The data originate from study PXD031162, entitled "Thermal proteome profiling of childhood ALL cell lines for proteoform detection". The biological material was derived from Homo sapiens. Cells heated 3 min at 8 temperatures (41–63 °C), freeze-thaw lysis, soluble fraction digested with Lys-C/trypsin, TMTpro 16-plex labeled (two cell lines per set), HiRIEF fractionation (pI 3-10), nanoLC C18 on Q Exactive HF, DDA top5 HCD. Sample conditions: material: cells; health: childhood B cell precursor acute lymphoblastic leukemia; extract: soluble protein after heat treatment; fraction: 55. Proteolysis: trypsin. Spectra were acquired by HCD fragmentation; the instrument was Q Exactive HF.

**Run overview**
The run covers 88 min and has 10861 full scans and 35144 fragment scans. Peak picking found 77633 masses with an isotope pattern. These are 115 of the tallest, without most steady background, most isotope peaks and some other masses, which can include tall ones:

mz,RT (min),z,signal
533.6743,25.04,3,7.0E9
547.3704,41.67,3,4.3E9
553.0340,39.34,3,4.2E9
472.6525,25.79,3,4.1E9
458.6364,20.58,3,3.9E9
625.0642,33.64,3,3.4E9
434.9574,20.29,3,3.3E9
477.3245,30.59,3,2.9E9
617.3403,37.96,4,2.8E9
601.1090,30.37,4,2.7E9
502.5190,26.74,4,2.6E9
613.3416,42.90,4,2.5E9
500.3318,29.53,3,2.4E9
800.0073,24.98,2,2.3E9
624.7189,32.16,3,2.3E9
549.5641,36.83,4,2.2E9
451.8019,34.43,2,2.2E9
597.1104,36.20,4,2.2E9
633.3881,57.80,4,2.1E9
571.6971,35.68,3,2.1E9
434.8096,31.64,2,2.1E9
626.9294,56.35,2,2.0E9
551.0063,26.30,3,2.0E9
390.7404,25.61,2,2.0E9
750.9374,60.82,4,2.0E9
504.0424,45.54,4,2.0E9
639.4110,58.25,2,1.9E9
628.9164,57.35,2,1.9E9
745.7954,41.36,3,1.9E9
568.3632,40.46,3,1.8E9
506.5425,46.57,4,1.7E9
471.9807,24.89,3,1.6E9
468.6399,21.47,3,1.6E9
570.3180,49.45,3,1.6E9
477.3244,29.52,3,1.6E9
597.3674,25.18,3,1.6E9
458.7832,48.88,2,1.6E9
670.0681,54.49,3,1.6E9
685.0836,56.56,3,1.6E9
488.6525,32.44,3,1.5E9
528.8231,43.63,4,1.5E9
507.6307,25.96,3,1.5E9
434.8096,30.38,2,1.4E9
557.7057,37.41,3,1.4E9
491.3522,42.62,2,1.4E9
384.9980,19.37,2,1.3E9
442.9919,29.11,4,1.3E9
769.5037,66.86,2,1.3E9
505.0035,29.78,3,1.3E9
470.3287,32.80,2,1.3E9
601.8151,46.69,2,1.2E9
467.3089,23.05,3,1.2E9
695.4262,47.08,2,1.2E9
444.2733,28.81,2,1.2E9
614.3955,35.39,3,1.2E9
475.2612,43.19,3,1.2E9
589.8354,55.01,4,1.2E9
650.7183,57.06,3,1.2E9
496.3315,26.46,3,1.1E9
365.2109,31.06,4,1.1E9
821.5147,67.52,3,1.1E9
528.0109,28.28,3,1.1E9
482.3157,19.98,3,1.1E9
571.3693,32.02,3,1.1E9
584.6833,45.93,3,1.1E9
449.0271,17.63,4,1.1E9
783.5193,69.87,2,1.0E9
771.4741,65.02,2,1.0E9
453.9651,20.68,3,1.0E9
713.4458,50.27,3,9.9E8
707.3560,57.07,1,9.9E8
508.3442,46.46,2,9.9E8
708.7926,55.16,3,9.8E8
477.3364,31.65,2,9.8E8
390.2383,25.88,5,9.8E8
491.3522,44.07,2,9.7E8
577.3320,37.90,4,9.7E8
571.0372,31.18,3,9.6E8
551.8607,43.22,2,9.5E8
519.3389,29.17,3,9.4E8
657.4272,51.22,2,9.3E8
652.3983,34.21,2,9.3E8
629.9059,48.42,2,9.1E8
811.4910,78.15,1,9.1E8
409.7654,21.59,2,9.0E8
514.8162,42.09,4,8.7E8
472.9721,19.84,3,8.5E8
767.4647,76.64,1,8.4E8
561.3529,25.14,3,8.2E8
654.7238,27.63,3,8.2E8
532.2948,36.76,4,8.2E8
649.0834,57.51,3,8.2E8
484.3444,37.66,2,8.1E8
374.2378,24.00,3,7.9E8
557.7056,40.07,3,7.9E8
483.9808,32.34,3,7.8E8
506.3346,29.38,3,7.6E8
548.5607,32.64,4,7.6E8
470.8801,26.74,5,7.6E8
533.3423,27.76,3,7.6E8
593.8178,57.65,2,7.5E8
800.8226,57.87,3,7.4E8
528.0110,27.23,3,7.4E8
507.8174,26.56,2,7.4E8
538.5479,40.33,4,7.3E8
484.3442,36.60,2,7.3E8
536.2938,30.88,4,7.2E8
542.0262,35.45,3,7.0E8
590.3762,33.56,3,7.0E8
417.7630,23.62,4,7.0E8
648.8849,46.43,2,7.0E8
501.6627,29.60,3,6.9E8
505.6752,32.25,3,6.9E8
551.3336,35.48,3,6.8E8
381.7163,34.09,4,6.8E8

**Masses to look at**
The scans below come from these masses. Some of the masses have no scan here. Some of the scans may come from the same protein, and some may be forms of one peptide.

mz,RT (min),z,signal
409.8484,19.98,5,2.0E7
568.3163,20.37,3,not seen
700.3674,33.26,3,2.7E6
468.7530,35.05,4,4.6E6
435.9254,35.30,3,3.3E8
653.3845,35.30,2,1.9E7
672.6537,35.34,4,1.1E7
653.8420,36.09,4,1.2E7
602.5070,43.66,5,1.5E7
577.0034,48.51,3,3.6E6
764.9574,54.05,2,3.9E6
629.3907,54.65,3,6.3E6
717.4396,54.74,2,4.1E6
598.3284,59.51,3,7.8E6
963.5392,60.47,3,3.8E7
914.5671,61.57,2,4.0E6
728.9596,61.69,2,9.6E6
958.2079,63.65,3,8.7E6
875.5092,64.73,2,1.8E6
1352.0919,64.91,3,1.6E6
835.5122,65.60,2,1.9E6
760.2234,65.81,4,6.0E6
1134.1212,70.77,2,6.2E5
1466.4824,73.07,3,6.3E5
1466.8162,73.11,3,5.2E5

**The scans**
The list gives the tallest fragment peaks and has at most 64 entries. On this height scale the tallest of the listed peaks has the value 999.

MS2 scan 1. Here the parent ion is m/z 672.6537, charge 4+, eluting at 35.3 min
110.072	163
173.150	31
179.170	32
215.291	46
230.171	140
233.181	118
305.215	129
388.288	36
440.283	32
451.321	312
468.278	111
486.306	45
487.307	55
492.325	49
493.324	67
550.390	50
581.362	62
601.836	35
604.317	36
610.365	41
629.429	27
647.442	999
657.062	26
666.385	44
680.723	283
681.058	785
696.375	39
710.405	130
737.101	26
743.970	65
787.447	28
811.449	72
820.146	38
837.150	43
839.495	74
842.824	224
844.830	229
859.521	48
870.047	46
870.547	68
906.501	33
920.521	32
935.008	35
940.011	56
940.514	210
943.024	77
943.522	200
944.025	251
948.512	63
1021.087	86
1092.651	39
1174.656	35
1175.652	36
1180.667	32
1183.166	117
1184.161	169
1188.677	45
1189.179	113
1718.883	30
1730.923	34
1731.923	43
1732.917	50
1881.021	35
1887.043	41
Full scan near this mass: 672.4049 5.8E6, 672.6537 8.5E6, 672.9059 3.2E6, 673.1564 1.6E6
Proposed sequence: (tmtpro)-YLETHPRPPK(tmtpro)PDPVK(tmtpro) picked at isotope +1, probability 90%
Source protein: Metastasis-associated protein MTA1 (MTA1, Q13330)
Peak identities: 110.072 imm(H), 305.215 whole tag, 440.283 a1, 451.321 y1, 468.278 b1, 550.390 y2, 581.362 b2, 629.429 y3-18, 647.442 y3, 680.723 b12^3, 681.058 b12^3 13C, 710.405 b3, 811.449 b4, 839.495 PPK(tmtpro)PD internal, 859.521 y5, 870.047 y10^2, 870.547 y10^2 13C, 920.521 a5, 948.512 b5

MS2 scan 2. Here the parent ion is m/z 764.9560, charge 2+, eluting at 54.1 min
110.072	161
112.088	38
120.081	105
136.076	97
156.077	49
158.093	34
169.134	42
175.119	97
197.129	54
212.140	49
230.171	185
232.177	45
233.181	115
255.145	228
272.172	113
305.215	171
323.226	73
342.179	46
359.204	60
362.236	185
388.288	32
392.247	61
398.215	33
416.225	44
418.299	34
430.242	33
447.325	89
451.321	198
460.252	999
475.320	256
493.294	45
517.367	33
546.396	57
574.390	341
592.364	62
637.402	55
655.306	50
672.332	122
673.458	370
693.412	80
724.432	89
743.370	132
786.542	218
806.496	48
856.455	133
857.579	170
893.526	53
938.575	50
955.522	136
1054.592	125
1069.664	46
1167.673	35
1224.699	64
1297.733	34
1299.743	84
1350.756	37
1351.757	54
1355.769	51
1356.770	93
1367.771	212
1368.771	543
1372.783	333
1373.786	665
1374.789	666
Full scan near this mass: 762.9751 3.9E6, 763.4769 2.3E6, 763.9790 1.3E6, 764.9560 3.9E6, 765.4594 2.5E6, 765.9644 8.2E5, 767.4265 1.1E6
Proposed sequence: (tmtpro)-GLVVIAPDTSPR, probability 99%
Source protein: S-formylglutathione hydrolase (ESD, P10768)
Peak identities: 112.088 imm(R-17), 158.093 y1-17, 175.119 y1, 255.145 y2-17, 272.172 y2, 305.215 whole tag, 342.179 y3-17, 359.204 y3, 362.236 b1, 447.325 a2, 460.252 y4, 475.320 b2, 546.396 a3, 574.390 b3, 655.306 y6-17, 672.332 y6, 673.458 b4, 743.370 y7, 786.542 b5, 856.455 y8, 857.579 b6, 955.522 y9, 1054.592 y10, 1069.664 b8, 1167.673 y11

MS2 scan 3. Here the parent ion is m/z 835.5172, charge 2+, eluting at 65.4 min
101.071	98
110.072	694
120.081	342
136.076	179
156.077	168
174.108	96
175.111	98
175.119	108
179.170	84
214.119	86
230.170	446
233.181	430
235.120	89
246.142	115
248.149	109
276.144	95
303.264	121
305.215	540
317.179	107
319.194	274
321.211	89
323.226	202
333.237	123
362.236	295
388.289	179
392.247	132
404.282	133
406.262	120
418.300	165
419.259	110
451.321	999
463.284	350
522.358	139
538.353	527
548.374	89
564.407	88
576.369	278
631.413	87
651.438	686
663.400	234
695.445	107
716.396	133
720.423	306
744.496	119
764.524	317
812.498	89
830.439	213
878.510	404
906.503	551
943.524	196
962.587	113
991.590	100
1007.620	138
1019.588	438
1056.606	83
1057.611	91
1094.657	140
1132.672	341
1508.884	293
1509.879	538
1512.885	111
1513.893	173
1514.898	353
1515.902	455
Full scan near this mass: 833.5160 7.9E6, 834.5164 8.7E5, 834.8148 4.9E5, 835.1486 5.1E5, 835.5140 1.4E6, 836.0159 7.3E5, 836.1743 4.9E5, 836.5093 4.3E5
Proposed sequence: (tmtpro)-GTLSGWILSK(tmtpro), probability 90%
Source protein: Calnexin (CANX, P27824)
Peak identities: 305.215 whole tag, 362.236 b1, 451.321 y1, 463.284 b2, 538.353 y2, 548.374 a3, 576.369 b3, 651.438 y3, 663.400 b4, 720.423 b5, 764.524 y4, 878.510 a6, 906.503 b6, 991.590 a7, 1007.620 y6, 1019.588 b7, 1094.657 y7, 1132.672 b8

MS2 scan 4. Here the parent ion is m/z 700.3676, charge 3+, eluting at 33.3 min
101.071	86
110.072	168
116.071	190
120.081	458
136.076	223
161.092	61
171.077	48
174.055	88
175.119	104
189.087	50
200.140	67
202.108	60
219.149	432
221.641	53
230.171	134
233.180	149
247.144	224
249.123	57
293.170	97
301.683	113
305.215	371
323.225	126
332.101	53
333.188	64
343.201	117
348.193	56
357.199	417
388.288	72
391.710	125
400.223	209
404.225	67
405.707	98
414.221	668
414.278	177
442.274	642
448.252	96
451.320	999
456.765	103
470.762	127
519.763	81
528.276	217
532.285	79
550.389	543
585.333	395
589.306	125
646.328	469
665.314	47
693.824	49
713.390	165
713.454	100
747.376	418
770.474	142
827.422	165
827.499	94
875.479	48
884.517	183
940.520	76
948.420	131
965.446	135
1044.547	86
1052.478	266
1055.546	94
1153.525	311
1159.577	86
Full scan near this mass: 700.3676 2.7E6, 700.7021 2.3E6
Proposed sequence: (tmtpro)-HE(me)QNIDC(cam)GGGYVK(tmtpro), probability 90%
Source protein: Calreticulin (CALR, P27797)
Peak identities: 101.071 imm(Q), 110.072 imm(H), 136.076 imm(Y), 221.641 b1^2, 293.170 b2^2, 305.215 whole tag, 332.101 C(cam)GGG internal, 348.193 b3-18^2, 357.199 b3^2, 405.707 b4-17^2, 414.221 b4^2, 414.278 a1, 442.274 b1, 451.320 y1, 470.762 b5^2, 519.763 b6-17^2, 528.276 b6^2, 550.389 y2, 585.333 b2, 665.314 b9^2, 693.824 b10^2, 713.390 b3, 713.454 y3, 770.474 y4, 827.499 y5, 884.517 y6, 940.520 b5, 1044.547 y7, 1055.546 b6, 1159.577 y8

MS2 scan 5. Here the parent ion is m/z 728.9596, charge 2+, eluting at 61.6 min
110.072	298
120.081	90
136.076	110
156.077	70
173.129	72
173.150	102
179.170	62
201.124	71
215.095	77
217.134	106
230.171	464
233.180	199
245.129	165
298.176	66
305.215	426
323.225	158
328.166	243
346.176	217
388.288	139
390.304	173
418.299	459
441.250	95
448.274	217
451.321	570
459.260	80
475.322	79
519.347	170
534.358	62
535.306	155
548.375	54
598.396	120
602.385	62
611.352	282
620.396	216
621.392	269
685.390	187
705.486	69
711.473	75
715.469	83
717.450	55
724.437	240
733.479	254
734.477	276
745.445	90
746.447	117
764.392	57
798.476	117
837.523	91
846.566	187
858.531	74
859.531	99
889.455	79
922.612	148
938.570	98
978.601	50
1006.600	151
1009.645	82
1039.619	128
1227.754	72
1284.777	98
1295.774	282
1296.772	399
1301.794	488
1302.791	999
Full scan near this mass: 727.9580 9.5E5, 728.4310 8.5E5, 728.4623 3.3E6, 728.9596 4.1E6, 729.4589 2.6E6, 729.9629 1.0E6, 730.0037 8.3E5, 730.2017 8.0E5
Proposed sequence: (tmtpro)-LTTLLC(cam)K(tmtpro), probability 95%
Source protein: Phosphatidylinositol 3,4,5-trisphosphate 5-phosphatase 1 (INPP5D, Q92835) (or a close relative)
Peak identities: 305.215 whole tag, 390.304 a1, 418.299 b1, 451.321 y1, 519.347 b2, 602.385 b3-18, 611.352 y2, 620.396 b3, 705.486 a4, 715.469 b4-18, 724.437 y3, 733.479 b4, 837.523 y4, 846.566 b5, 938.570 y5, 978.601 a6, 1006.600 b6, 1039.619 y6

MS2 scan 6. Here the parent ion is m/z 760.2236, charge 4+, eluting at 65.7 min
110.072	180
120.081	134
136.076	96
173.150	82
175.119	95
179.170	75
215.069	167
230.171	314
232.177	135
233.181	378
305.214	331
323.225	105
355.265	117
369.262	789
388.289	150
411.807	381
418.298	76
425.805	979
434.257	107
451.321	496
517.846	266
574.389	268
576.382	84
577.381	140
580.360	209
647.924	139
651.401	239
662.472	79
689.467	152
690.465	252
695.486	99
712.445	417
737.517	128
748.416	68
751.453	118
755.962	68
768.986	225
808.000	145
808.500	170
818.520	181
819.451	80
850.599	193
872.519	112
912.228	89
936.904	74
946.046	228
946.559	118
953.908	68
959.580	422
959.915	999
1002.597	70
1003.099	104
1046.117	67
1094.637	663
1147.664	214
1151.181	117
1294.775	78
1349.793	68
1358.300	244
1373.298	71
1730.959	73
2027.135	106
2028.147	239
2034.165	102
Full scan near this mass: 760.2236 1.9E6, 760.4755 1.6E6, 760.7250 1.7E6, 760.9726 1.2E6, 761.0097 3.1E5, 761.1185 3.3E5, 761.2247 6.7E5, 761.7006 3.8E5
Proposed sequence: (tmtpro)-K(tmtpro)IPSLFEIVVRPTGQLAEK(tmtpro), probability 99%
Source protein: Zinc finger CCCH domain-containing protein 4 (ZC3H4, Q9UPT8)
Peak identities: 120.081 imm(F), 305.214 whole tag, 369.262 b1^2, 425.805 b2^2, 451.321 y1, 517.846 b4^2, 574.389 b5^2, 580.360 y2, 647.924 b6^2, 651.401 y3, 712.445 b7^2, 737.517 b1, 751.453 y11^2, 755.962 precursor-17^4, 768.986 b8^2, 808.000 y12^2, 808.500 y12^2 13C, 818.520 b9^2, 850.599 b2, 872.519 y13^2, 946.046 y14^2, 1002.597 y15^2, 1003.099 y15^2 13C, 1046.117 y16^2, 1094.637 y17^2, 1147.664 y8, 1151.181 y18^2

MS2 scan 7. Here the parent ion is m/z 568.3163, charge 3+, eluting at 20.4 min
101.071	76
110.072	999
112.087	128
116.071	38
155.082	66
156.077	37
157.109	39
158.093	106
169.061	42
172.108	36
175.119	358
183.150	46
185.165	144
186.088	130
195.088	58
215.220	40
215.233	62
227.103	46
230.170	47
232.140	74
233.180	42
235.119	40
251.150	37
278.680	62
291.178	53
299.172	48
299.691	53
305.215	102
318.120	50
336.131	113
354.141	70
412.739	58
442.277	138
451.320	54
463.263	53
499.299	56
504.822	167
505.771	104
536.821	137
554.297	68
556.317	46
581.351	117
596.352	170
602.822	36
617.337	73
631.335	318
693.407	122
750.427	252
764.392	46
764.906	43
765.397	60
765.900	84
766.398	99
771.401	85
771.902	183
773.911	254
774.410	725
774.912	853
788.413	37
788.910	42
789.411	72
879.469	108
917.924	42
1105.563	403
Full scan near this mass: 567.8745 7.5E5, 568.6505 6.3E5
Proposed sequence: (tmtpro)-HRPEEGPPGPLGR, probability 99%
Source protein: Phosphatidylinositol 3,4,5-trisphosphate 5-phosphatase 1 (INPP5D, Q92835)
Peak identities: 110.072 imm(H), 112.087 imm(R-17), 155.082 GP internal, 157.109 y1-18, 158.093 y1-17, 175.119 y1, 227.103 PE internal, 232.140 y2, 291.178 b2-17^2, 299.691 b2^2, 305.215 whole tag, 412.739 b4^2, 442.277 b1, 499.299 y5, 505.771 b6^2, 554.297 b7^2, 581.351 b2-17, 596.352 y6, 602.822 b8^2, 631.335 b9^2, 693.407 y7, 750.427 y8, 764.906 b12^2, 879.469 y9, 1105.563 y11

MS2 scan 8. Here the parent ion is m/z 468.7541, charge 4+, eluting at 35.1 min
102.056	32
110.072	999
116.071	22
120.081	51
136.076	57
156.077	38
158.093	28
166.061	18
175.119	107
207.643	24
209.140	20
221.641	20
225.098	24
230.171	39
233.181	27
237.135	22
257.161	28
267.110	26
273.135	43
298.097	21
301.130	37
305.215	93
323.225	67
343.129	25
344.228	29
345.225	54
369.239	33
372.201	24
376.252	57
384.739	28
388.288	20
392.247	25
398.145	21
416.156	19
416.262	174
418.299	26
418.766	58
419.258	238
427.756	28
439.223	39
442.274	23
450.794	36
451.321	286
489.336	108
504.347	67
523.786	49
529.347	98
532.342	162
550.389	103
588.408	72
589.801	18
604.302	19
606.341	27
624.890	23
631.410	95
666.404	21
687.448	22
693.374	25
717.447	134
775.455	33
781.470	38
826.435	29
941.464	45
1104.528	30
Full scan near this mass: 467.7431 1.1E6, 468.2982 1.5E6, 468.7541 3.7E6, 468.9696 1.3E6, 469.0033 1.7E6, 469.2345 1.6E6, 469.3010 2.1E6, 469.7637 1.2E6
Proposed sequence: (tmtpro)-NIVHYDC(cam)HLAAVR, probability 99%
Source protein: E3 ubiquitin-protein ligase UBR4 (UBR4, Q5T4S7)
Peak identities: 110.072 imm(H), 136.076 imm(Y), 158.093 y1-17, 175.119 y1, 209.140 VH-28 internal, 237.135 VH internal, 257.161 y2-17, 273.135 HY-28 internal, 298.097 C(cam)H internal, 301.130 HY internal, 305.215 whole tag, 345.225 y3, 384.739 b4^2, 416.156 HYD internal, 416.262 y4, 419.258 b1, 504.347 a2, 523.786 b6^2, 529.347 y5, 532.342 b2, 631.410 b3, 666.404 y6, 826.435 y7, 941.464 y8, 1104.528 y9

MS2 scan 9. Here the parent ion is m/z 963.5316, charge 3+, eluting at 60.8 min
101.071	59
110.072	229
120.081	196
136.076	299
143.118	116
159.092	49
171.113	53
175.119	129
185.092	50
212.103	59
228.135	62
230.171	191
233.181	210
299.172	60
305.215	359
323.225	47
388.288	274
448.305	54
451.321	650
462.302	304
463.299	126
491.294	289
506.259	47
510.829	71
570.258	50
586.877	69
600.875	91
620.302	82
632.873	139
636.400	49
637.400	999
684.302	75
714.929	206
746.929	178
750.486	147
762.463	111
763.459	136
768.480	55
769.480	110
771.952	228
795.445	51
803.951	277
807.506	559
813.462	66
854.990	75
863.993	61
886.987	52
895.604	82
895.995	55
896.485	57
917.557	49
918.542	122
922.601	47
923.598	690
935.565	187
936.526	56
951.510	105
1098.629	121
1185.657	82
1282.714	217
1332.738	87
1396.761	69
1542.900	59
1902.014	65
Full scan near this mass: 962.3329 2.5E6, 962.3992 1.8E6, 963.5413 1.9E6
Proposed sequence: (tmtpro)-WK(tmtpro)PPM(ox)IDNPSYQGIWK(tmtpro), probability 90%
Source protein: Calnexin (CANX, P27824)
Peak identities: 101.071 imm(Q), 136.076 imm(Y), 143.118 GI-28 internal, 159.092 imm(W), 171.113 GI internal, 185.092 PS internal, 212.103 NP internal, 299.172 QGI internal, 305.215 whole tag, 451.321 y1, 462.302 b2^2, 463.299 a1, 491.294 b1, 510.829 b3^2, 570.258 PPM(ox)ID internal, 632.873 b5^2, 637.400 y2, 684.302 PPM(ox)IDN internal, 746.929 b7^2, 750.486 y3, 803.951 b8^2, 807.506 y4, 886.987 b10-18^2, 895.604 a2, 895.995 b10^2, 918.542 y5-17, 923.598 b2, 935.565 y5, 1098.629 y6, 1185.657 y7, 1282.714 y8, 1396.761 y9, 1542.900 b8-64, 1902.014 y14-64

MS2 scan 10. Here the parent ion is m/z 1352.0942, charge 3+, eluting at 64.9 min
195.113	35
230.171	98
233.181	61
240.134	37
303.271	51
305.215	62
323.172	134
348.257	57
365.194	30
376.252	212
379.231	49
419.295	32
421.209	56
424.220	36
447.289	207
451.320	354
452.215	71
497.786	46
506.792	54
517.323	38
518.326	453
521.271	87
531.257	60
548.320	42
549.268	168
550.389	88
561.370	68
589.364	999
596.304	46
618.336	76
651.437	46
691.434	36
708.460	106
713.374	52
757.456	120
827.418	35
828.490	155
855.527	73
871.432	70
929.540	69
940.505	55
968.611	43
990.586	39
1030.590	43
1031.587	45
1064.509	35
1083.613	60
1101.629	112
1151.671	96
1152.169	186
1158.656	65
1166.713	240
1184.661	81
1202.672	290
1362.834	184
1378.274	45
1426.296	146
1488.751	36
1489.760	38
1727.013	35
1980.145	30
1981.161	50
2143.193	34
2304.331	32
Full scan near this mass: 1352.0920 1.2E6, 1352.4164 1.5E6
Proposed sequence: (tmtpro)-AAAAPAATTATPPPEGAPPQPGVHNLPVPTLFGTVK(tmtpro) picked at isotope +2, probability 95%
Source protein: Zinc finger CCCH domain-containing protein 4 (ZC3H4, Q9UPT8)
Peak identities: 195.113 PP internal, 240.134 AAP internal, 305.215 whole tag, 323.172 PPQ internal, 348.257 a1, 365.194 HNL internal, 376.252 b1, 419.295 a2, 421.209 PPPE internal, 447.289 b2, 451.320 y1, 452.215 PPEGA internal, 518.326 b3, 549.268 PPPEGA internal, 550.389 y2, 561.370 a4, 589.364 b4, 618.336 PGVHNL internal, 651.437 y3, 691.434 y4-17, 708.460 y4, 757.456 b6, 828.490 b7, 855.527 y5, 929.540 b8, 968.611 y6, 990.586 y16^2, 1030.590 b9, 1031.587 b9 13C, 1083.613 b10-18, 1101.629 b10, 1151.671 y19^2, 1152.169 y19^2 13C, 1166.713 y8, 1184.661 b11-18, 1202.672 b11, 1362.834 y10, 1727.013 y13

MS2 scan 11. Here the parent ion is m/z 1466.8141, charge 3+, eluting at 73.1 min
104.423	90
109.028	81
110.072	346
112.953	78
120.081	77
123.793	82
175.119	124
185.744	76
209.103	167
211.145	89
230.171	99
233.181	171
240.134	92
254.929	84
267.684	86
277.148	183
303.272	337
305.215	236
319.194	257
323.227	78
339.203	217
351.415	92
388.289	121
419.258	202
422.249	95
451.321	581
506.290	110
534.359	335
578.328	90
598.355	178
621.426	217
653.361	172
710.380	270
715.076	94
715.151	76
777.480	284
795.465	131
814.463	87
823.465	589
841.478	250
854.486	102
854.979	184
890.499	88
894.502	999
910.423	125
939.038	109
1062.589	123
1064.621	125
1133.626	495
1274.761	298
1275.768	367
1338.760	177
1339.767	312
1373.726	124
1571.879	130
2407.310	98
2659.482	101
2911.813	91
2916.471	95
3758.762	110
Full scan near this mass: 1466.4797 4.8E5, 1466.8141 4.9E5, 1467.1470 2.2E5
Proposed sequence: (tmtpro)-NSFGLAPAAPLQ(deam)VHAPLSPNQTVEISLPLSTVGSVM(ox)K(tmtpro) picked at isotope +2, probability 90%
Source protein: AP-1 complex subunit beta-1 (AP1B1, Q10567)
Peak identities: 110.072 imm(H), 120.081 imm(F), 209.103 HA internal, 211.145 PL internal, 240.134 APA internal, 305.215 whole tag, 339.203 GLAP internal, 419.258 b1, 451.321 y1, 506.290 b2, 534.359 y2-64, 598.355 y2, 653.361 b3, 710.380 b4, 777.480 y5-64, 795.465 a5, 823.465 b5, 841.478 y5, 854.979 b14^2, 890.499 b15^2, 894.502 b6, 1062.589 b8, 1133.626 b9, 1274.761 y10-64, 1275.768 y10-64 13C, 1338.760 y10, 1339.767 y10 13C, 1571.879 b13, 2407.310 y20

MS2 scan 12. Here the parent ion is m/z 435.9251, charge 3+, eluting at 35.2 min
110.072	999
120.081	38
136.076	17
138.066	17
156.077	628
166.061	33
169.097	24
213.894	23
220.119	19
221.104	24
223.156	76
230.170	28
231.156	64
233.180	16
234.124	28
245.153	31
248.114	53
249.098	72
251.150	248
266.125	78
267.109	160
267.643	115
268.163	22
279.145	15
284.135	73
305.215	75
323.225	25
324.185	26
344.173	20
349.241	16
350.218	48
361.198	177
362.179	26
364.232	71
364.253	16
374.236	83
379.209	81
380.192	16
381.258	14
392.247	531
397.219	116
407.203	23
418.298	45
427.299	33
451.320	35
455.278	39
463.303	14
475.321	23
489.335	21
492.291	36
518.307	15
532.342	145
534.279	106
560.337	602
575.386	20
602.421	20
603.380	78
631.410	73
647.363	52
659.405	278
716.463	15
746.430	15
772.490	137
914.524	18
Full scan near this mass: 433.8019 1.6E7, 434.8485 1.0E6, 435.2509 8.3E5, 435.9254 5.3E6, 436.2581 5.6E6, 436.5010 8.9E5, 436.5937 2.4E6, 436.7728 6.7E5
Proposed sequence: (tmtpro)-SPAVLHLQH, probability 99%
Source protein: Phosphatidylinositol 3,4,5-trisphosphate 5-phosphatase 1 (INPP5D, Q92835)
Peak identities: 110.072 imm(H), 138.066 y1-18, 156.077 y1, 169.097 PA internal, 223.156 LH-28 internal, 251.150 LH internal, 266.125 y2-18, 267.109 y2-17, 267.643 y4^2, 268.163 PAV internal, 284.135 y2, 305.215 whole tag, 324.185 y5^2, 350.218 VLH internal, 364.232 LHL internal, 364.253 a1, 379.209 y3-18, 380.192 y3-17, 392.247 b1, 397.219 y3, 455.278 b6^2, 463.303 VLHL internal, 492.291 LHLQ internal, 518.307 PAVLH internal, 532.342 a3, 534.279 y4, 560.337 b3, 631.410 a4, 647.363 y5, 659.405 b4, 746.430 y6, 772.490 b5, 914.524 y8

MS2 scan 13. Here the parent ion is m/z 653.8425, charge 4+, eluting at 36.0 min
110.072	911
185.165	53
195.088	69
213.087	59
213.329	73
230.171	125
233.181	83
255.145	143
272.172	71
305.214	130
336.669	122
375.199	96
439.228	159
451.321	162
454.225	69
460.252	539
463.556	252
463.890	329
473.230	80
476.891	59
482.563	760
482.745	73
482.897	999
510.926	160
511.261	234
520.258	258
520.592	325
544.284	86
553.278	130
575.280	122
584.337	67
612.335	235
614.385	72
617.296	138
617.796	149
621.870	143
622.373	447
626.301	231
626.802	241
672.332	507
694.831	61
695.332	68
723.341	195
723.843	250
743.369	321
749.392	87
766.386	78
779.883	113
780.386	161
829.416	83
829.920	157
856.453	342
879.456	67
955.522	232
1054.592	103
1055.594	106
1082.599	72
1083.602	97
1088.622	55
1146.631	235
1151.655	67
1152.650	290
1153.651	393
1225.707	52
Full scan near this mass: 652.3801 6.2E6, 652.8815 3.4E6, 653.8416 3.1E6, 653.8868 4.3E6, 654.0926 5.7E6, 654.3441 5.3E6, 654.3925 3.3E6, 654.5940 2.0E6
Against scan 2, this peptide measures about 1083.44 Da heavier. Shared peaks include that scan's y2, y4, y6, y7, y8, y9 and y10.
Proposed sequence: (tmtpro)-SGYHQSASEHGLVVIAPDTSPR, probability 99%
Source protein: S-formylglutathione hydrolase (ESD, P10768)
Peak identities: 110.072 imm(H), 195.088 HG internal, 213.087 PD internal, 255.145 y2-17, 272.172 y2, 305.214 whole tag, 336.669 y6^2, 375.199 b4^2, 439.228 b5^2, 460.252 y4, 463.556 b10^3, 463.890 b10^3 13C, 482.563 b11^3, 482.745 b6^2, 482.897 b11^3 13C, 520.258 b12^3, 520.592 b12^3 13C, 553.278 b13^3, 575.280 y5, 584.337 y11^2, 612.335 b3, 617.296 b9-18^2, 617.796 b9-18^2 13C, 626.301 b9^2, 626.802 b9^2 13C, 672.332 y6, 694.831 b10^2, 695.332 b10^2 13C, 723.341 b11^2, 723.843 b11^2 13C, 743.369 y7, 749.392 b4, 779.883 b12^2, 780.386 b12^2 13C, 829.416 b13^2, 829.920 b13^2 13C, 856.453 y8, 955.522 y9, 1054.592 y10, 1055.594 y10 13C

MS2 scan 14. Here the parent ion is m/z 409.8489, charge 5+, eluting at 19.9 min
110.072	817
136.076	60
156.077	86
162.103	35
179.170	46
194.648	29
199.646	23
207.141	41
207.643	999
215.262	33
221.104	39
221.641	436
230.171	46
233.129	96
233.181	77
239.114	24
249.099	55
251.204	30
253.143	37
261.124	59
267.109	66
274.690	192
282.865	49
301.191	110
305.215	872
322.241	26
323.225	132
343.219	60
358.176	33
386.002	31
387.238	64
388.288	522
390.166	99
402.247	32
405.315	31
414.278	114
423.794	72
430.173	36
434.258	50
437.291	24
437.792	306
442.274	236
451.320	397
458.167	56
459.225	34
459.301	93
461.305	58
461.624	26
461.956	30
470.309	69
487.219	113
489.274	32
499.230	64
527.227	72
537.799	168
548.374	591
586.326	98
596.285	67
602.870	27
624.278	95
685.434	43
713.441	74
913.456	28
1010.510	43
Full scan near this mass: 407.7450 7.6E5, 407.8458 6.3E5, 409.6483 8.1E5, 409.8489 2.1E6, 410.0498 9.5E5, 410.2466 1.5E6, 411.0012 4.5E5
Proposed sequence: (tmtpro)-HK(tmtpro)PPYEHPK(tmtpro), probability 99%
Source protein: UDP-N-acetylglucosamine--peptide N-acetylglucosaminyltransferase 110 kDa subunit (OGT, O15294)
Peak identities: 110.072 imm(H), 136.076 imm(Y), 221.641 b1^2, 233.129 PY-28 internal, 239.114 EH-28 internal, 249.099 EH-18 internal, 261.124 PY internal, 267.109 EH internal, 274.690 y2^2, 305.215 whole tag, 343.219 y3^2, 358.176 PPY internal, 390.166 PYE internal, 414.278 a1, 430.173 YEH internal, 437.792 b2^2, 442.274 b1, 451.320 y1, 487.219 PPYE internal, 489.274 y5^2, 527.227 PYEH internal, 537.799 y6^2, 548.374 y2, 586.326 y7^2, 624.278 PPYEH internal, 685.434 y3

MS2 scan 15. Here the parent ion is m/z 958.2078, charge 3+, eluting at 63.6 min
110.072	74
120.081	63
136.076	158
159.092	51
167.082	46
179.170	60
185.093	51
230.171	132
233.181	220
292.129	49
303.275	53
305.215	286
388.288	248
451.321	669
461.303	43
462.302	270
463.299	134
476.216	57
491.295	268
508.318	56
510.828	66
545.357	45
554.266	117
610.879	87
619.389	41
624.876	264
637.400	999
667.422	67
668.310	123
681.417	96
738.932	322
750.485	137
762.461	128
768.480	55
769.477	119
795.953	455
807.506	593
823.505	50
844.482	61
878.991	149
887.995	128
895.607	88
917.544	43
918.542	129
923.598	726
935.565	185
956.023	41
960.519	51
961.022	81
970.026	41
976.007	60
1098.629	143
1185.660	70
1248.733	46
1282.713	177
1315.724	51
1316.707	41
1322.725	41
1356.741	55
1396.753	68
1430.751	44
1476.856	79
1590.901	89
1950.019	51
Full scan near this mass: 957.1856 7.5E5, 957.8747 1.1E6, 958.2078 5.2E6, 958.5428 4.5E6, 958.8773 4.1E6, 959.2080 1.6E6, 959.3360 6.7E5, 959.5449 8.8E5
Against scan 9, the neutral mass is about 15.97 Da lighter. The peaks in common include that scan's y2, y3, y4, y5, y6, y7, y8 and y9. Shifted by that mass, divided by the ion's charge: scan 9's b5^2 to 624.876, b7^2 to 738.932, b8^2 to 795.953, b10^2 to 887.995.
Proposed sequence: (tmtpro)-WK(tmtpro)PPMIDNPSYQGIWK(tmtpro), probability 99%
Source protein: Calnexin (CANX, P27824)
Peak identities: 136.076 imm(Y), 159.092 imm(W), 167.082 PS-18 internal, 185.093 PS internal, 292.129 YQ internal, 305.215 whole tag, 451.321 y1, 462.302 b2^2, 463.299 a1, 476.216 PSYQ internal, 491.295 b1, 510.828 b3^2, 554.266 PPMID internal, 619.389 y2-18, 624.876 b5^2, 637.400 y2, 668.310 PPMIDN internal, 681.417 b6^2, 738.932 b7^2, 750.485 y3, 795.953 b8^2, 807.506 y4, 844.482 b9^2, 878.991 b10-18^2, 887.995 b10^2, 895.607 a2, 918.542 y5-17, 923.598 b2, 935.565 y5, 960.519 b11-18^2, 961.022 b11-17^2, 1098.629 y6, 1185.660 y7, 1248.733 b5, 1282.713 y8, 1396.753 y9, 1476.856 b7, 1590.901 b8, 1950.019 y14

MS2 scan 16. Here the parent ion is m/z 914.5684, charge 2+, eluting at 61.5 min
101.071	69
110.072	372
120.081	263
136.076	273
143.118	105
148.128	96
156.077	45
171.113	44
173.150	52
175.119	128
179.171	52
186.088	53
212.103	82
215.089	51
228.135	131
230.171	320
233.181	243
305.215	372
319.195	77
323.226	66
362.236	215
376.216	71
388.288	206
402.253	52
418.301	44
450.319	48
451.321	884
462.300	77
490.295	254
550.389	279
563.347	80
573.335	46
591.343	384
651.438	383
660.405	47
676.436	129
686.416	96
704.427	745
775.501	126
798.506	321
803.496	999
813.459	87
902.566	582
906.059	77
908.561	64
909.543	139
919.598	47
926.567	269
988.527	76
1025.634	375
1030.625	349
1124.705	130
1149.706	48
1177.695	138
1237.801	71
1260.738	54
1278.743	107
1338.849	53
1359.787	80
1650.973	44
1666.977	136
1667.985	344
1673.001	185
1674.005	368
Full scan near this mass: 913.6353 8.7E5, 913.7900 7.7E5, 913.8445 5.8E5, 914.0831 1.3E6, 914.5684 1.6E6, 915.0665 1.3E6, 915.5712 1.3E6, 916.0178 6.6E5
Proposed sequence: (tmtpro)-GQTLVVQFTVK(tmtpro), probability 99%
Source protein: Calreticulin (CALR, P27797)
Peak identities: 101.071 imm(Q), 120.081 imm(F), 228.135 VQ internal, 305.215 whole tag, 362.236 b1, 451.321 y1, 462.300 a2, 490.295 b2, 550.389 y2, 563.347 a3, 573.335 b3-18, 591.343 b3, 651.438 y3, 676.436 a4, 686.416 b4-18, 704.427 b4, 775.501 a5, 798.506 y4, 803.496 b5, 902.566 b6, 906.059 precursor-17^2, 908.561 y5-18, 909.543 y5-17, 926.567 y5, 1025.634 y6, 1030.625 b7, 1124.705 y7, 1149.706 a8, 1177.695 b8, 1260.738 b9-18, 1278.743 b9, 1359.787 b10-18

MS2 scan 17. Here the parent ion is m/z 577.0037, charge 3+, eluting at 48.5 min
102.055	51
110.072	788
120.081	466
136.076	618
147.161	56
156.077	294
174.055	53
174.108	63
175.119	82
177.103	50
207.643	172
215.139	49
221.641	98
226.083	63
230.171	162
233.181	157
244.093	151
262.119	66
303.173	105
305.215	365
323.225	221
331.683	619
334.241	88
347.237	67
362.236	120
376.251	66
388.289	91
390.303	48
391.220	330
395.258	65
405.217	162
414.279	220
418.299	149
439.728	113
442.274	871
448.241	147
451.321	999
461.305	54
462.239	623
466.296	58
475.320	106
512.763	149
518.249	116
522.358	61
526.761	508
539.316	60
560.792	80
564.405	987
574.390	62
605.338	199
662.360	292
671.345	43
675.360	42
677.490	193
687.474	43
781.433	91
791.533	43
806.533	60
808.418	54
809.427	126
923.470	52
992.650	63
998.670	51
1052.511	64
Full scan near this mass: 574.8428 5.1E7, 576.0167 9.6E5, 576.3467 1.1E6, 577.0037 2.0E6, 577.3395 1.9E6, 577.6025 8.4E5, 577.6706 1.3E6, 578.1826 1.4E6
Proposed sequence: (tmtpro)-HYGFNEILK(tmtpro), probability 99%
Source protein: TBC1 domain family member 15 (TBC1D15, Q8TC07)
Peak identities: 102.055 imm(E), 110.072 imm(H), 120.081 imm(F), 136.076 imm(Y), 221.641 b1^2, 226.083 NE-18 internal, 244.093 NE internal, 262.119 FN internal, 303.173 b2^2, 305.215 whole tag, 331.683 b3^2, 395.258 y4-17^2, 405.217 b4^2, 414.279 a1, 442.274 b1, 451.321 y1, 462.239 b5^2, 518.249 b6-17^2, 526.761 b6^2, 564.405 y2, 605.338 b2, 662.360 b3, 677.490 y3, 781.433 a4, 806.533 y4, 809.427 b4, 923.470 b5, 1052.511 b6

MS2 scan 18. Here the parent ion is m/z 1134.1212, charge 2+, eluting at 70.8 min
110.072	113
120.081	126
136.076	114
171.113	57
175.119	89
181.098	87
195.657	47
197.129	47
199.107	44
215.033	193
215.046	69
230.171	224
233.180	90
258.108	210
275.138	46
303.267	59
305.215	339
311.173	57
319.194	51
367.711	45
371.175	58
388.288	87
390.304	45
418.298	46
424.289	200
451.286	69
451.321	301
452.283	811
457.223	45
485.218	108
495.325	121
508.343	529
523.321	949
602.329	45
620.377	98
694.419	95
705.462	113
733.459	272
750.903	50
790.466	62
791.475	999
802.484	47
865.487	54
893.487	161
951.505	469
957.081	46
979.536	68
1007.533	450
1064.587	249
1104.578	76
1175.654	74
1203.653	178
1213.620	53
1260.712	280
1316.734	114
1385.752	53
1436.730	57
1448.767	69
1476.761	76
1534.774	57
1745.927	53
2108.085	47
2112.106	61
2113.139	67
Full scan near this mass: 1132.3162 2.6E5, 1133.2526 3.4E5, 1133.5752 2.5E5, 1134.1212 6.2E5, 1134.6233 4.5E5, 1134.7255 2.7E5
Proposed sequence: (tmtpro)-FAPIC(cam)NPVLC(cam)PWGK(tmtpro), probability 99%
Source protein: S-formylglutathione hydrolase (ESD, P10768)
Peak identities: 120.081 imm(F), 197.129 PV internal, 305.215 whole tag, 311.173 NPV internal, 371.175 PIC(cam) internal, 424.289 a1, 451.321 y1, 452.283 b1, 485.218 PIC(cam)N internal, 495.325 a2, 508.343 y2, 523.321 b2, 620.377 b3, 694.419 y3, 705.462 a4, 733.459 b4, 791.475 y4, 893.487 b5, 951.505 y5, 979.536 a6, 1007.533 b6, 1064.587 y6, 1104.578 b7, 1175.654 a8, 1203.653 b8, 1260.712 y8, 1316.734 b9, 1448.767 a10, 1476.761 b10, 1534.774 y10

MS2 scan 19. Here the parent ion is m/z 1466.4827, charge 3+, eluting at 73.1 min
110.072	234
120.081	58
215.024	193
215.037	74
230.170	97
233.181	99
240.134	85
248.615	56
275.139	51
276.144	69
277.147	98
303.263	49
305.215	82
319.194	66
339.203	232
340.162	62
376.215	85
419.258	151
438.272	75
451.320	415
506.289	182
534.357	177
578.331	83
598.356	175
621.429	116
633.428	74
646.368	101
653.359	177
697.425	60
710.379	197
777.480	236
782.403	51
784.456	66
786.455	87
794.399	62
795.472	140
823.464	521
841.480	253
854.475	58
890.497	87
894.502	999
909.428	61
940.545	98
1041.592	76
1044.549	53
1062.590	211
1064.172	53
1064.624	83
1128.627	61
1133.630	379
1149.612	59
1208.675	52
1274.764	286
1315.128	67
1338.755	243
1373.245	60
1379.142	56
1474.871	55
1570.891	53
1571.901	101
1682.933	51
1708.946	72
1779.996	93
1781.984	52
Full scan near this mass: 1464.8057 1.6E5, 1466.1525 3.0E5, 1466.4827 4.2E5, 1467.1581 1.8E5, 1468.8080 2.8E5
Proposed sequence: (tmtpro)-NSFGLAPAAPLQVHAPLSPNQTVEISLPLSTVGSVM(ox)K(tmtpro) picked at isotope +2, probability 55% or (tmtpro)-NSFGLAPAAPLQVHAPLSPN(deam)QTVEISLPLSTVGSVM(ox)K(tmtpro) picked at isotope +1, probability 25% or (tmtpro)-NSFGLAPAAPLQ(deam)VHAPLSPNQTVEISLPLSTVGSVM(ox)K(tmtpro) picked at isotope +1, probability 10% or (tmtpro)-NSFGLAPAAPLQVHAPLSPNQ(deam)TVEISLPLSTVGSVM(ox)K(tmtpro) picked at isotope +1, probability 5%
Source protein: AP-1 complex subunit beta-1 (AP1B1, Q10567)
Peak identities for the first candidate: 110.072 imm(H), 120.081 imm(F), 240.134 APA internal, 305.215 whole tag, 339.203 PLQ internal, 340.162 PNQ internal, 419.258 b1, 438.272 PLQV internal, 451.320 y1, 506.289 b2, 534.357 y2-64, 578.331 PAAPLQ internal, 598.356 y2, 633.428 y3-64, 646.368 PLQVHA internal, 653.359 b3, 697.425 y3, 710.379 b4, 777.480 y5-64, 784.456 y4, 795.472 a5, 823.464 b5, 841.480 y5, 854.475 b14^2, 894.502 b6, 940.545 y6, 1041.592 y7, 1062.590 b8, 1064.624 y8-64, 1128.627 y8, 1133.630 b9, 1274.764 y10-64, 1338.755 y10, 1570.891 b13, 1571.901 b13 13C

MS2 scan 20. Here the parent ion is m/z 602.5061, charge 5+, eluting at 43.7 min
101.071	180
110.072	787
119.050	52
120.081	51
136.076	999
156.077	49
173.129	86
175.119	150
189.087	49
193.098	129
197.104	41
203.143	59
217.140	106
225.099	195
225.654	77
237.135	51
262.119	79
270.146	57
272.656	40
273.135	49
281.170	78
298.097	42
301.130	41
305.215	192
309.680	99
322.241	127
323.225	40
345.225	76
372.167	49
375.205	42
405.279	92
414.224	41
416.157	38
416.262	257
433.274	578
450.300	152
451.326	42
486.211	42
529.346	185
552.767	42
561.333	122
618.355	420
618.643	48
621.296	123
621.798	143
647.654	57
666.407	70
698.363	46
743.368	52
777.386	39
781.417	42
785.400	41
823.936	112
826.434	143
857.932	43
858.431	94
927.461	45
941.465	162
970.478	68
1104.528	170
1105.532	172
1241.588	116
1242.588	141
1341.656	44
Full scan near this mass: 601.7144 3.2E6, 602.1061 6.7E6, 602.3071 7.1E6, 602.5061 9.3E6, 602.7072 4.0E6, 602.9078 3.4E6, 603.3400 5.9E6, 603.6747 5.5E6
Proposed sequence: (tmtpro)-QQGYSTVSHFNIVHYDC(cam)HLAAVR picked at isotope +2, probability 90% or (tmtpro)-QQGYSTVSHFN(deam)IVHYDC(cam)HLAAVR picked at isotope +1, probability 10%
Source protein: E3 ubiquitin-protein ligase UBR4 (UBR4, Q5T4S7)
Peak identities for the first candidate: 101.071 imm(Q), 110.072 imm(H), 120.081 imm(F), 136.076 imm(Y), 175.119 y1, 189.087 ST internal, 197.104 SH-28 internal, 225.099 SH internal, 237.135 VH internal, 262.119 FN internal, 273.135 HY-28 internal, 298.097 C(cam)H internal, 301.130 HY internal, 305.215 whole tag, 345.225 y3, 372.167 SHF internal, 375.205 FNI internal, 405.279 a1, 416.157 HYD internal, 416.262 y4, 433.274 b1, 486.211 SHFN internal, 529.346 y5, 552.767 y9^2, 561.333 b2, 618.355 b3, 621.296 y10^2, 621.798 y10^2 13C, 666.407 y6, 777.386 b11^2, 781.417 b4, 826.434 y7, 857.932 y14^2, 858.431 y14^2 13C, 941.465 y8, 1104.528 y9, 1105.532 y9 13C, 1241.588 y10, 1242.588 y10 13C

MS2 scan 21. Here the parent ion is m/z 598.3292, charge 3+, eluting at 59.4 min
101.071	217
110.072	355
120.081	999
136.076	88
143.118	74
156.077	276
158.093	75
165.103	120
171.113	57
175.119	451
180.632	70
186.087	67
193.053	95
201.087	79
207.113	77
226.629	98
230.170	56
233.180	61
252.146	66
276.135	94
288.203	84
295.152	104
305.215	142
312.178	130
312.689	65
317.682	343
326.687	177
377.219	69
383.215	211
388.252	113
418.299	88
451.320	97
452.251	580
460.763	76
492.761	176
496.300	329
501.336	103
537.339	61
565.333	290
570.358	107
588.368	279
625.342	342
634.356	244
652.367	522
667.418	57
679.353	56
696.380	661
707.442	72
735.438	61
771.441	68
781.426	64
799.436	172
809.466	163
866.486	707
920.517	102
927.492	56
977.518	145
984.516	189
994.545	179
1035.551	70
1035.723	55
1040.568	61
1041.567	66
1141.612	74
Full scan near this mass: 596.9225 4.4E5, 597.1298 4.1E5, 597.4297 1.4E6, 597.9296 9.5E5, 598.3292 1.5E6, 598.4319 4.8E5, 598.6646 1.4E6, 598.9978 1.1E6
Proposed sequence: (tmtpro)-M(ox)LSFQGLAELAHR, probability 99%
Source protein: UDP-N-acetylglucosamine--peptide N-acetylglucosaminyltransferase 110 kDa subunit (OGT, O15294)
Peak identities: 101.071 imm(Q), 110.072 imm(H), 120.081 imm(F), 143.118 GL-28 internal, 158.093 y1-17, 171.113 GL internal, 175.119 y1, 186.087 QG internal, 201.087 AE internal, 276.135 FQ internal, 295.152 y2-17, 305.215 whole tag, 312.178 y2, 383.215 y3, 452.251 b1, 496.300 y4, 501.336 b2-64, 537.339 a2, 565.333 b2, 588.368 b3-64, 625.342 y5, 634.356 b3-18, 652.367 b3, 679.353 y6-17, 696.380 y6, 735.438 b4-64, 771.441 a4, 781.426 b4-18, 799.436 b4, 809.466 y7, 866.486 y8, 920.517 b6-64, 927.492 b5, 977.518 y9-17, 984.516 b6, 994.545 y9, 1141.612 y10

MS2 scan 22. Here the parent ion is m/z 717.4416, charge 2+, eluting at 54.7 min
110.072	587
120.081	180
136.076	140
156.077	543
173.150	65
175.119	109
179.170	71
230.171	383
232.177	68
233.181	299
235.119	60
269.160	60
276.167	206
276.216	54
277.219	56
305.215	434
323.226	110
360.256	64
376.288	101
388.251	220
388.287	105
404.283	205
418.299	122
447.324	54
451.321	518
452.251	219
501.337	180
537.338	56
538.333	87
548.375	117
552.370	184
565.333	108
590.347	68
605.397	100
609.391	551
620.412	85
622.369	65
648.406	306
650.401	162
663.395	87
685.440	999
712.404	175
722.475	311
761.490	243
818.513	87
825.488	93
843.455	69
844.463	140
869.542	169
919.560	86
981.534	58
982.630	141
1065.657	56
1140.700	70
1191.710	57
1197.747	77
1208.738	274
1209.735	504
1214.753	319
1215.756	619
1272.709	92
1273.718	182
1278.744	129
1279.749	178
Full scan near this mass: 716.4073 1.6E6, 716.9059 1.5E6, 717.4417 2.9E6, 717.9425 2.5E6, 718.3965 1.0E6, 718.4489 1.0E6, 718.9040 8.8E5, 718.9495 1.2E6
Proposed sequence: (tmtpro)-M(ox)LFLGTK(tmtpro), probability 99%
Source protein: Insulin-degrading enzyme (IDE, P14735)
Peak identities: 120.081 imm(F), 305.215 whole tag, 451.321 y1, 452.251 b1, 501.337 b2-64, 537.338 a2, 552.370 y2, 565.333 b2, 609.391 y3, 648.406 b3-64, 685.440 precursor-64^2, 712.404 b3, 722.475 y4, 761.490 b4-64, 818.513 b5-64, 825.488 b4, 869.542 y5, 919.560 b6-64, 982.630 y6

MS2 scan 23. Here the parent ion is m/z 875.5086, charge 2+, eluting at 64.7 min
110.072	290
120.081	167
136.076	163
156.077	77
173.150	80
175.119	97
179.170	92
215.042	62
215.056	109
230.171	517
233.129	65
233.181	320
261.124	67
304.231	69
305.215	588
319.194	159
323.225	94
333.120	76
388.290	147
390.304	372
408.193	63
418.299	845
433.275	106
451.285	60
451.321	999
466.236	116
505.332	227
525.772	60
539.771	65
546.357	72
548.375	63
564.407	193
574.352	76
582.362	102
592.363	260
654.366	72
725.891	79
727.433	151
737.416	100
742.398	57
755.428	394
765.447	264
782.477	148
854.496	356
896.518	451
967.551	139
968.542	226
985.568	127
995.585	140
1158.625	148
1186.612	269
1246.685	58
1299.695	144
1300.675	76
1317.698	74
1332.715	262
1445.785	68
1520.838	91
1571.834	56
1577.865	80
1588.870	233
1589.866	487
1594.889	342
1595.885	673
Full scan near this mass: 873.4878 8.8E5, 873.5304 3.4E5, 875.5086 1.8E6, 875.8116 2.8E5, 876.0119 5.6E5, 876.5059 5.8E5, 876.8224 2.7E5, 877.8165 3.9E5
Proposed sequence: (tmtpro)-ISSYVNW(diox)IK(tmtpro), probability 90%
Source protein: E3 ubiquitin-protein ligase UBR4 (UBR4, Q5T4S7)
Peak identities: 136.076 imm(Y), 305.215 whole tag, 333.120 NW(diox) internal, 390.304 a1, 418.299 b1, 451.321 y1, 505.332 b2, 564.407 y2, 574.352 b3-18, 592.363 b3, 727.433 a4, 737.416 b4-18, 755.428 b4, 765.447 y3-17, 782.477 y3, 854.496 b5, 896.518 y4, 968.542 b6, 995.585 y5, 1186.612 b7, 1299.695 b8, 1332.715 y8

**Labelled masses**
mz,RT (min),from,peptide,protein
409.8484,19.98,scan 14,(tmtpro)-HK(tmtpro)PPYEHPK(tmtpro),OGT
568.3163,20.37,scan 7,(tmtpro)-HRPEEGPPGPLGR,INPP5D
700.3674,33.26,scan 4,(tmtpro)-HE(me)QNIDC(cam)GGGYVK(tmtpro),CALR
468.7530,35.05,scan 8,(tmtpro)-NIVHYDC(cam)HLAAVR,UBR4
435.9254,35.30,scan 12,(tmtpro)-SPAVLHLQH,INPP5D
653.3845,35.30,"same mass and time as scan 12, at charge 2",(tmtpro)-SPAVLHLQH,INPP5D
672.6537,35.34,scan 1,(tmtpro)-YLETHPRPPK(tmtpro)PDPVK(tmtpro) picked at isotope +1,MTA1
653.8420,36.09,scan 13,(tmtpro)-SGYHQSASEHGLVVIAPDTSPR,ESD
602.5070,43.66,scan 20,(tmtpro)-QQGYSTVSHFNIVHYDC(cam)HLAAVR picked at isotope +2,UBR4
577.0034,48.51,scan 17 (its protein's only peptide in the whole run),(tmtpro)-HYGFNEILK(tmtpro),TBC1D15 (rests on one peptide)
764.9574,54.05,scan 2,(tmtpro)-GLVVIAPDTSPR,ESD
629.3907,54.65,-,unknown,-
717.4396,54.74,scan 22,(tmtpro)-M(ox)LFLGTK(tmtpro),IDE
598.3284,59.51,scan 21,(tmtpro)-M(ox)LSFQGLAELAHR,OGT
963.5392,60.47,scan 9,(tmtpro)-WK(tmtpro)PPM(ox)IDNPSYQGIWK(tmtpro),CANX
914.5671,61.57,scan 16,(tmtpro)-GQTLVVQFTVK(tmtpro),CALR
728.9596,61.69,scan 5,(tmtpro)-LTTLLC(cam)K(tmtpro),INPP5D (or a close relative)
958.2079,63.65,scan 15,(tmtpro)-WK(tmtpro)PPMIDNPSYQGIWK(tmtpro),CANX
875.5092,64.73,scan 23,(tmtpro)-ISSYVNW(diox)IK(tmtpro),UBR4
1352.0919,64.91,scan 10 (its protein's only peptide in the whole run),(tmtpro)-AAAAPAATTATPPPEGAPPQPGVHNLPVPTLFGTVK(tmtpro) picked at isotope +2,ZC3H4 (rests on one peptide)
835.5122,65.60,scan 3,(tmtpro)-GTLSGWILSK(tmtpro),CANX
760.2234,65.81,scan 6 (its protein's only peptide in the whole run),(tmtpro)-K(tmtpro)IPSLFEIVVRPTGQLAEK(tmtpro),ZC3H4 (rests on one peptide)
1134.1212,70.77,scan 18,(tmtpro)-FAPIC(cam)NPVLC(cam)PWGK(tmtpro),ESD
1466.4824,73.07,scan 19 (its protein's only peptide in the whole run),(tmtpro)-NSFGLAPAAPLQVHAPLSPNQTVEISLPLSTVGSVM(ox)K(tmtpro) picked at isotope +2 (uncertain),AP1B1 (rests on one peptide)
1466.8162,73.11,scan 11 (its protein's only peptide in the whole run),(tmtpro)-NSFGLAPAAPLQ(deam)VHAPLSPNQTVEISLPLSTVGSVM(ox)K(tmtpro) picked at isotope +2,AP1B1 (rests on one peptide)

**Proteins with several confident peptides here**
- Scans 2, 13 and 18: 3 peptides of S-formylglutathione hydrolase (ESD, P10768). These scans cover residues 65-86 and 172-185 of its 282 residues.
- Scans 3, 9 and 15: 2 peptides of Calnexin (CANX, P27824). These scans cover residues 78-87 and 383-398 of its 592 residues.
- Scans 4 and 16: 2 peptides of Calreticulin (CALR, P27797). These scans cover residues 88-111 of its 417 residues.
- Scans 5, 7 and 12: 3 peptides of Phosphatidylinositol 3,4,5-trisphosphate 5-phosphatase 1 (INPP5D, Q92835). These scans cover residues 212-218, 1147-1155 and 1173-1185 of its 1189 residues. 1 of the peptides could also come from a close relative.
- Scans 6 and 10: 2 peptides of Zinc finger CCCH domain-containing protein 4 (ZC3H4, Q9UPT8). These scans cover residues 579-597 and 1225-1260 of its 1303 residues.
- Scans 8, 20 and 23: 3 peptides of E3 ubiquitin-protein ligase UBR4 (UBR4, Q5T4S7). These scans cover residues 1047-1055 and 4874-4896 of its 5183 residues.
- Scans 14 and 21: 2 peptides of UDP-N-acetylglucosamine--peptide N-acetylglucosaminyltransferase 110 kDa subunit (OGT, O15294). These scans cover residues 18-30 and 539-547 of its 1046 residues.